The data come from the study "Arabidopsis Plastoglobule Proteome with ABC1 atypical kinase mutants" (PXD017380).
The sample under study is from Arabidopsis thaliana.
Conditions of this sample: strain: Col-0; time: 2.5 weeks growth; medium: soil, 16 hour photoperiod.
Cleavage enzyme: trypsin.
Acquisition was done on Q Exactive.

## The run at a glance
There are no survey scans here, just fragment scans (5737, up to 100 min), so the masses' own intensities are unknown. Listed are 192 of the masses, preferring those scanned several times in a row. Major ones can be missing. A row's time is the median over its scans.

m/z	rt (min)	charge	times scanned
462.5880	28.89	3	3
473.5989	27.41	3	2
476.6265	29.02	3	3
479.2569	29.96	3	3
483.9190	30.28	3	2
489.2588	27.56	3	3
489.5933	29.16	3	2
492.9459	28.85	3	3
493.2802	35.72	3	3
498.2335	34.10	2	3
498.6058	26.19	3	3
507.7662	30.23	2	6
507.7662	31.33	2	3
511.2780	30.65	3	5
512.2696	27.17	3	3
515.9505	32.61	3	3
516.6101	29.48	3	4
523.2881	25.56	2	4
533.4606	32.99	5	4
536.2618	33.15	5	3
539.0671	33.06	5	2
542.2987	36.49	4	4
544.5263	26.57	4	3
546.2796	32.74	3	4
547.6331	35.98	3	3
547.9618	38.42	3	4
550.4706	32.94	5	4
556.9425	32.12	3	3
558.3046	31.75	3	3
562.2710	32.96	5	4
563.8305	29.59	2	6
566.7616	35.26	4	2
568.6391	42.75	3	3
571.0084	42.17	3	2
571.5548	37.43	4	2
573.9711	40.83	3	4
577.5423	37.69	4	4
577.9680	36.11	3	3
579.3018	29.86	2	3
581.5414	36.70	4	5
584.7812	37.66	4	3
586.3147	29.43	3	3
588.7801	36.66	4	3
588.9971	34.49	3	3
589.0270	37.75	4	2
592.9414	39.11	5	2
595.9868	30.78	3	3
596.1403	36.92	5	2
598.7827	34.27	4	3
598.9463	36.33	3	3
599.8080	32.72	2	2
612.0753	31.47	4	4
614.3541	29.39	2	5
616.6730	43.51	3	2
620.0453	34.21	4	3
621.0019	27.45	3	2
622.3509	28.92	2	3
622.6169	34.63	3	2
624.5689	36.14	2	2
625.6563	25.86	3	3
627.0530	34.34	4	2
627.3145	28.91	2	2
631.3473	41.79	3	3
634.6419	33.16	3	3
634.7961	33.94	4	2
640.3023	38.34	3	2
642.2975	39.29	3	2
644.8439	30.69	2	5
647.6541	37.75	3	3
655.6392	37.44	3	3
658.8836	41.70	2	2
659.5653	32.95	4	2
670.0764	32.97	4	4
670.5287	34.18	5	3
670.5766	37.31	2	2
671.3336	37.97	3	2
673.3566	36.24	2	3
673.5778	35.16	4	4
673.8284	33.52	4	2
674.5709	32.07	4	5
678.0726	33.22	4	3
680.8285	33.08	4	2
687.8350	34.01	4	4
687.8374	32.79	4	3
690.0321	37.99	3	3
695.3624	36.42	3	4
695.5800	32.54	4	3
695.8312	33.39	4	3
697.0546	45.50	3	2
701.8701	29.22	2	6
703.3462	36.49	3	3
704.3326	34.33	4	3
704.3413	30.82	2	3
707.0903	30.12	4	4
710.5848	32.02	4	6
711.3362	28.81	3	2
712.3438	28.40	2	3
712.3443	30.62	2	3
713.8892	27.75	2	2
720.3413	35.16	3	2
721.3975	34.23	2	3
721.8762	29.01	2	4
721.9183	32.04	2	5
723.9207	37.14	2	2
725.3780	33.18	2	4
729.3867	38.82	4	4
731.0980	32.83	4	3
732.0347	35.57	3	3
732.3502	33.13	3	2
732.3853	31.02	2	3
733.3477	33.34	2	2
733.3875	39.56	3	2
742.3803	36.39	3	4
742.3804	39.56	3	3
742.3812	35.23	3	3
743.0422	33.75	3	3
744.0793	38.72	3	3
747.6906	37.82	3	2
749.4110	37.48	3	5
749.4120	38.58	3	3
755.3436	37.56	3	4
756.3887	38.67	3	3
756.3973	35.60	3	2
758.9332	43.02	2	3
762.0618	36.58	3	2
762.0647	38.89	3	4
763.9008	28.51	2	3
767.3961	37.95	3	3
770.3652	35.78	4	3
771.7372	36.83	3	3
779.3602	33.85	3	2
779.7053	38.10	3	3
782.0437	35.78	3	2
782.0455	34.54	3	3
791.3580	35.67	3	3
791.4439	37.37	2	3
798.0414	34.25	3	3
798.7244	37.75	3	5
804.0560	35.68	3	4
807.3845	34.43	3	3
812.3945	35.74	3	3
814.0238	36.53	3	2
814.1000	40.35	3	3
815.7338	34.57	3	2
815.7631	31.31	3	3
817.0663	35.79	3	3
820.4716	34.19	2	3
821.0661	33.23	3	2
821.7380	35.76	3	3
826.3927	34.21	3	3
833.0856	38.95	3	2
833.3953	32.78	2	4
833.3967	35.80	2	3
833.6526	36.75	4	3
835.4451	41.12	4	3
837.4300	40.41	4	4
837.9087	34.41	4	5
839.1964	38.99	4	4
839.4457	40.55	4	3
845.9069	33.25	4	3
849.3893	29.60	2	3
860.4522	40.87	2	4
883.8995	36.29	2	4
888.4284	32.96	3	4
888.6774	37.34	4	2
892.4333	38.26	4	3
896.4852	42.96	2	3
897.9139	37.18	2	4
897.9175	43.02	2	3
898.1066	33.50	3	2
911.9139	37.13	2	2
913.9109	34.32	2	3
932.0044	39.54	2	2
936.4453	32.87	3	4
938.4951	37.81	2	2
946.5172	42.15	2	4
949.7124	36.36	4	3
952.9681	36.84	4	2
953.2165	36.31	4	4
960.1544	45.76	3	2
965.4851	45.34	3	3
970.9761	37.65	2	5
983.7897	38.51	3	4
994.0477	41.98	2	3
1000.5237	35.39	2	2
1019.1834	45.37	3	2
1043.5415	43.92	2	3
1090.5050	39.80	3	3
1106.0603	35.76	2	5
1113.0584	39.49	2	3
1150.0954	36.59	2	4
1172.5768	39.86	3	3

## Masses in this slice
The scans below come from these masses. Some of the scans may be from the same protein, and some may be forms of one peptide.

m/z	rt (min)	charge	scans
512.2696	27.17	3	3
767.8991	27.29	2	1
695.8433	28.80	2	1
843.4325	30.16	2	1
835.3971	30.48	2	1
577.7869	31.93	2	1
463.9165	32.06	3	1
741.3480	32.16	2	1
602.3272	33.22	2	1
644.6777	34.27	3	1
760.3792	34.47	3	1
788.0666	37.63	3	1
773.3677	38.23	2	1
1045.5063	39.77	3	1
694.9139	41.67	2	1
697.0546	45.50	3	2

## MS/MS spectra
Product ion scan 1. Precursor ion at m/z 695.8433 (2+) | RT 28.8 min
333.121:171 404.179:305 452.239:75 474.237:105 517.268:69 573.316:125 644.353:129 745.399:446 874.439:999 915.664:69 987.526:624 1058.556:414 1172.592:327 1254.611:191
Explained peaks: 874.439 y8, 987.526 y9, 745.399 y7, 1058.556 y10, 1172.592 y11, 333.121 b3, 644.353 y6, 573.316 y5, 474.237 y4
Proposed peptide: M(+15.99)ANAIETAVNQGR (confidence 0.99)
From: Protein TIC110, chloroplastic (TIC110, Q8LPR9)

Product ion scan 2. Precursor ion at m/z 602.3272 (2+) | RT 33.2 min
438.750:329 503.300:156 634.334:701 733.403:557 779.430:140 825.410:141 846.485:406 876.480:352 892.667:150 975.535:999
Explained peaks: 975.535 y8, 634.334 y5, 733.403 y6, 846.485 y7, 503.300 y4
Proposed peptide: VEELVMNTLR (confidence 0.99)
From: Presequence protease 2, chloroplastic/mitochondrial (PREP2, Q8VY06)

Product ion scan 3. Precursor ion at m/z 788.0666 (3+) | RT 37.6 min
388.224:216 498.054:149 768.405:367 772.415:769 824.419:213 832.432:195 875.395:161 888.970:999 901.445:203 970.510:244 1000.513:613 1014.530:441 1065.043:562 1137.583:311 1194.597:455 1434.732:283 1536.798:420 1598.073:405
Explained peaks: 888.970 y16 2+, 772.415 y7, 1000.513 y9, 1194.597 y11, 768.405 y14 2+, 1137.583 y10, 970.510 y17 2+, 388.224 y4, 901.445 y8, 832.432 y15 2+
Proposed peptide: AYTSYLQLDLGHVEPC(+71.04)ISGPK (confidence 0.70)
From: Aconitate hydratase 2, mitochondrial (ACO2, Q94A28), if the peptide is right

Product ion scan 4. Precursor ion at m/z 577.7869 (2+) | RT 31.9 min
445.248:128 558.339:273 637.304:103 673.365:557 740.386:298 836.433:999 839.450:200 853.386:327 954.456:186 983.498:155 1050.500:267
Explained peaks: 836.433 y7, 673.365 y6, 558.339 y5, 983.498 y8, 445.248 y4
Proposed peptide: NGFYDLQAAR (confidence 0.99)
From: Leucine--tRNA ligase, cytoplasmic (At1g09620, F4I116)

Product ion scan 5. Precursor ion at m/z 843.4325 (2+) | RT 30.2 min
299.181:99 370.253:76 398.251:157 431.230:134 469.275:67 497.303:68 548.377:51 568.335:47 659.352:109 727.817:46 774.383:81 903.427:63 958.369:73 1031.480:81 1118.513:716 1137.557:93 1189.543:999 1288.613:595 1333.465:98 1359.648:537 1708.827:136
Explained peaks: 1189.543 y11, 1118.513 y10, 1288.613 y12, 1359.648 y13, 431.230 y4, 659.352 y6, 774.383 y7, 1031.480 y9, 497.303 b6, 903.427 y8, 568.335 b7
Proposed peptide: GVAVAVASQEDIDAANR (confidence 0.99)
From: Presequence protease 2, chloroplastic/mitochondrial (PREP2, Q8VY06)

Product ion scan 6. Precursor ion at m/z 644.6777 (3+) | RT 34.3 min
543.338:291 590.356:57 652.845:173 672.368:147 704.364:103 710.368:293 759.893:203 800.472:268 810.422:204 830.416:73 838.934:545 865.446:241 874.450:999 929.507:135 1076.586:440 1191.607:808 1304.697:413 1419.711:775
Explained peaks: 874.450 y16 2+, 1191.607 y10, 1419.711 y12, 838.934 y15 2+, 1076.586 y9, 1304.697 y11, 710.368 y12 2+, 543.338 y5, 800.472 y7, 865.446 y16-H2O 2+, 810.422 y14 2+, 759.893 y13 2+, 652.845 y11 2+, 672.368 y6, 929.507 y8, 830.416 y15-NH3 2+
Proposed peptide: ALAGTVDIDFEKEPIGTR (confidence 0.99)
From: Aconitate hydratase 2, mitochondrial (ACO2, Q94A28)

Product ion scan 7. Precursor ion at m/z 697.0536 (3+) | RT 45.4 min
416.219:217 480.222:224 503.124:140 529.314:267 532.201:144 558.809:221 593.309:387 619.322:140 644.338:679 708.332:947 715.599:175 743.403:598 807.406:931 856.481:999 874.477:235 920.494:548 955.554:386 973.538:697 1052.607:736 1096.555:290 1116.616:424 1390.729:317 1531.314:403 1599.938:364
Explained peaks: 708.332 y6, 807.406 y7, 1052.607 y10-CH4SO, 973.538 b9, 644.338 y6-CH4SO, 743.403 y7-CH4SO, 920.494 y8, 1116.616 y10, 593.309 y5, 955.554 y9-CH4SO, 529.314 y5-CH4SO, 874.477 b8, 480.222 y4, 558.809 y10 2+
Proposed peptide: VILQDFTGVPVLVDLASM(+15.99)R (confidence 0.90)
From: Aconitate hydratase 2, mitochondrial (ACO2, Q94A28)

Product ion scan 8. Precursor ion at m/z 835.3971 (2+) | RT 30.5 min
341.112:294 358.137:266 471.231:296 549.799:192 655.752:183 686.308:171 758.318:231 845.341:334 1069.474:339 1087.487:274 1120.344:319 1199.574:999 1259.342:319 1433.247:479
Explained peaks: no assignments
Proposed peptide: no confident match

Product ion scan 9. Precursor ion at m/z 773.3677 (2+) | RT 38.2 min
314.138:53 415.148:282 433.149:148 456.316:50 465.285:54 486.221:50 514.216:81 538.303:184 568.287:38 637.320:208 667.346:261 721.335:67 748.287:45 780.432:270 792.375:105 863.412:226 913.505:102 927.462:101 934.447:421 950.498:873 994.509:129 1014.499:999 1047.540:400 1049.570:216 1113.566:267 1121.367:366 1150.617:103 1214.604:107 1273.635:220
Explained peaks: 1014.499 y8, 950.498 y8-CH4SO, 415.148 b4-H2O, 780.432 y6, 1113.566 y9, 667.346 y5, 1049.570 y9-CH4SO, 538.303 y4, 1214.604 y10, 1150.617 y10-CH4SO, 927.462 y7, 514.216 b5-H2O, 721.335 y12-NH3 2+, 748.287 b7-H2O
Proposed peptide: SDETVSM(+15.99)IESYLR (confidence 0.90)
From: Aconitate hydratase 2, mitochondrial (ACO2, Q94A28)

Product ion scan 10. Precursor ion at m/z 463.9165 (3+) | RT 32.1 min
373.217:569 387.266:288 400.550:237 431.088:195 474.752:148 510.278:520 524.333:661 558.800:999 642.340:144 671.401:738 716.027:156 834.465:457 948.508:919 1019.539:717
Explained peaks: 558.800 y9 2+, 948.508 y7, 671.401 y5, 1019.539 y8, 524.333 y4, 510.278 y8 2+, 834.465 y6, 387.266 y3, 474.752 y7 2+
Proposed peptide: ATTPANYFHVLR (confidence 0.99)
From: 2-oxoglutarate dehydrogenase, mitochondrial (At3g55410, F4IWV2)

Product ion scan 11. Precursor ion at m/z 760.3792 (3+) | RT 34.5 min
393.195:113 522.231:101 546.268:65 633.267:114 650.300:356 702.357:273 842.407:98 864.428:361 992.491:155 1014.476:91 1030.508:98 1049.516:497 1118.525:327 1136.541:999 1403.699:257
Explained peaks: 1136.541 y10, 1049.516 y9, 864.428 y7, 650.300 y5, 1118.525 y10-H2O, 702.357 y13 2+, 1403.699 y13, 992.491 y8, 633.267 y5-NH3, 393.195 y3, 522.231 y4, 1030.508 b11, 546.268 b5
Proposed peptide: NFVGQAATSPGISGQTIQESMR (confidence 0.90)
From: 2-oxoglutarate dehydrogenase, mitochondrial (At3g55410, F4IWV2)

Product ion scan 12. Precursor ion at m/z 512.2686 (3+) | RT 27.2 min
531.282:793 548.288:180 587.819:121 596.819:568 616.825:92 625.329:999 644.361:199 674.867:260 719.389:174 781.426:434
Explained peaks: 625.329 y12 2+, 531.282 y5, 596.819 y11 2+, 781.426 y7, 674.867 y13 2+, 644.361 y6, 548.288 y10 2+, 587.819 y11-H2O 2+, 616.825 y12-NH3 2+
Proposed peptide: GEVGPNTVHIPTGEK (confidence 0.99)
From: Aconitate hydratase 2, mitochondrial (ACO2, Q94A28)

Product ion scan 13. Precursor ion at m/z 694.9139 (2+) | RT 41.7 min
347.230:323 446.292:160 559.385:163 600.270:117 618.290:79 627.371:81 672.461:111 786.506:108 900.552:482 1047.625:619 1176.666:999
Explained peaks: 1176.666 y10, 1047.625 y9, 900.552 y8, 347.230 y3, 559.385 y5, 446.292 y4, 672.461 y6, 786.506 y7
Proposed peptide: VLEFNNLLVSLK (confidence 0.99)
From: Protein TIC110, chloroplastic (TIC110, Q8LPR9)

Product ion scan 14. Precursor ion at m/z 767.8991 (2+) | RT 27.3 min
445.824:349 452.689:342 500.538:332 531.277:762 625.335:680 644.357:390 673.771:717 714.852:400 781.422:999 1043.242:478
The same neutral mass as scan 12, in a different charge state and at about the same time. Shared peaks include that scan's y5, y6, y7 and y12 2+.
Explained peaks: 781.422 y7, 531.277 y5, 625.335 y12 2+, 644.357 y6
Proposed peptide: GEVGPNTVHIPTGEK (confidence 0.90)
From: Aconitate hydratase 2, mitochondrial (ACO2, Q94A28)

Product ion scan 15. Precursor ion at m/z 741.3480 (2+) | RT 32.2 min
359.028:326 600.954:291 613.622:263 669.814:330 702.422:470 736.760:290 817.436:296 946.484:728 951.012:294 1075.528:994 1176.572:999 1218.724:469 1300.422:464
Explained peaks: 1176.572 y10, 1075.528 y9, 946.484 y8, 702.422 y6, 817.436 y7
Proposed peptide: ASM(+15.99)TEEDLTELAR (confidence 0.90)
From: Presequence protease 2, chloroplastic/mitochondrial (PREP2, Q8VY06)

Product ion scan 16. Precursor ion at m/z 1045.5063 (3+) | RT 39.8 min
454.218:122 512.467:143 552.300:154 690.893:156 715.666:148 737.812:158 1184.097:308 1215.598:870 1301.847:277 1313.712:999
Explained peaks: 1313.712 y11, 1215.598 y21 2+, 552.300 y4
Proposed peptide: ATIANM(+15.99)SPEYGATM(+15.99)GFFPVDHVTLEYLK (confidence 0.60)
From: Aconitate hydratase 2, mitochondrial (ACO2, Q94A28), if the peptide is right

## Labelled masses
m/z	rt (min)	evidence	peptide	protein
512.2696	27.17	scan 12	GEVGPNTVHIPTGEK	ACO2
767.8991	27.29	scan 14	GEVGPNTVHIPTGEK	ACO2
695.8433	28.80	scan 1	M(+15.99)ANAIETAVNQGR	TIC110
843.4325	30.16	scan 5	GVAVAVASQEDIDAANR	PREP2
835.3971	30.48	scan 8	unknown	-
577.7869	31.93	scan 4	NGFYDLQAAR	At1g09620
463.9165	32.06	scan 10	ATTPANYFHVLR	2-oxoglutarate dehydrogenase, mitochondrial (F4IWV2)
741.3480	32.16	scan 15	ASM(+15.99)TEEDLTELAR	PREP2
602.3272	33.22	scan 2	VEELVMNTLR	PREP2
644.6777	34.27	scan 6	ALAGTVDIDFEKEPIGTR	ACO2
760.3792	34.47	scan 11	NFVGQAATSPGISGQTIQESMR	2-oxoglutarate dehydrogenase, mitochondrial (F4IWV2)
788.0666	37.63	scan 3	AYTSYLQLDLGHVEPC(+71.04)ISGPK (uncertain)	ACO2, if the peptide is right
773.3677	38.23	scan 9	SDETVSM(+15.99)IESYLR	ACO2
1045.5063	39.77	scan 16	ATIANM(+15.99)SPEYGATM(+15.99)GFFPVDHVTLEYLK (uncertain)	ACO2, if the peptide is right
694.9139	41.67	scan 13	VLEFNNLLVSLK	TIC110
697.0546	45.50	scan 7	VILQDFTGVPVLVDLASM(+15.99)R	ACO2

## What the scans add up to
- Scans 1 and 13: 2 peptides of Protein TIC110, chloroplastic (TIC110, Q8LPR9). These scans cover residues 381-392 and 827-839 of its 1016 residues.
- Scans 2, 5 and 15: 3 peptides of Presequence protease 2, chloroplastic/mitochondrial (PREP2, Q8VY06). These scans cover residues 460-469, 588-600 and 1051-1067 of its 1080 residues.
- Scans 6, 7, 9, 12 and 14: 4 peptides of Aconitate hydratase 2, mitochondrial (ACO2, Q94A28). These scans cover residues 184-202, 427-439, 662-679 and 837-851 of its 995 residues. Scans 3 and 16 may belong here too.
- Scans 10 and 11: 2 peptides of 2-oxoglutarate dehydrogenase, mitochondrial (At3g55410, F4IWV2). These scans cover residues 99-120 and 815-826 of its 1017 residues.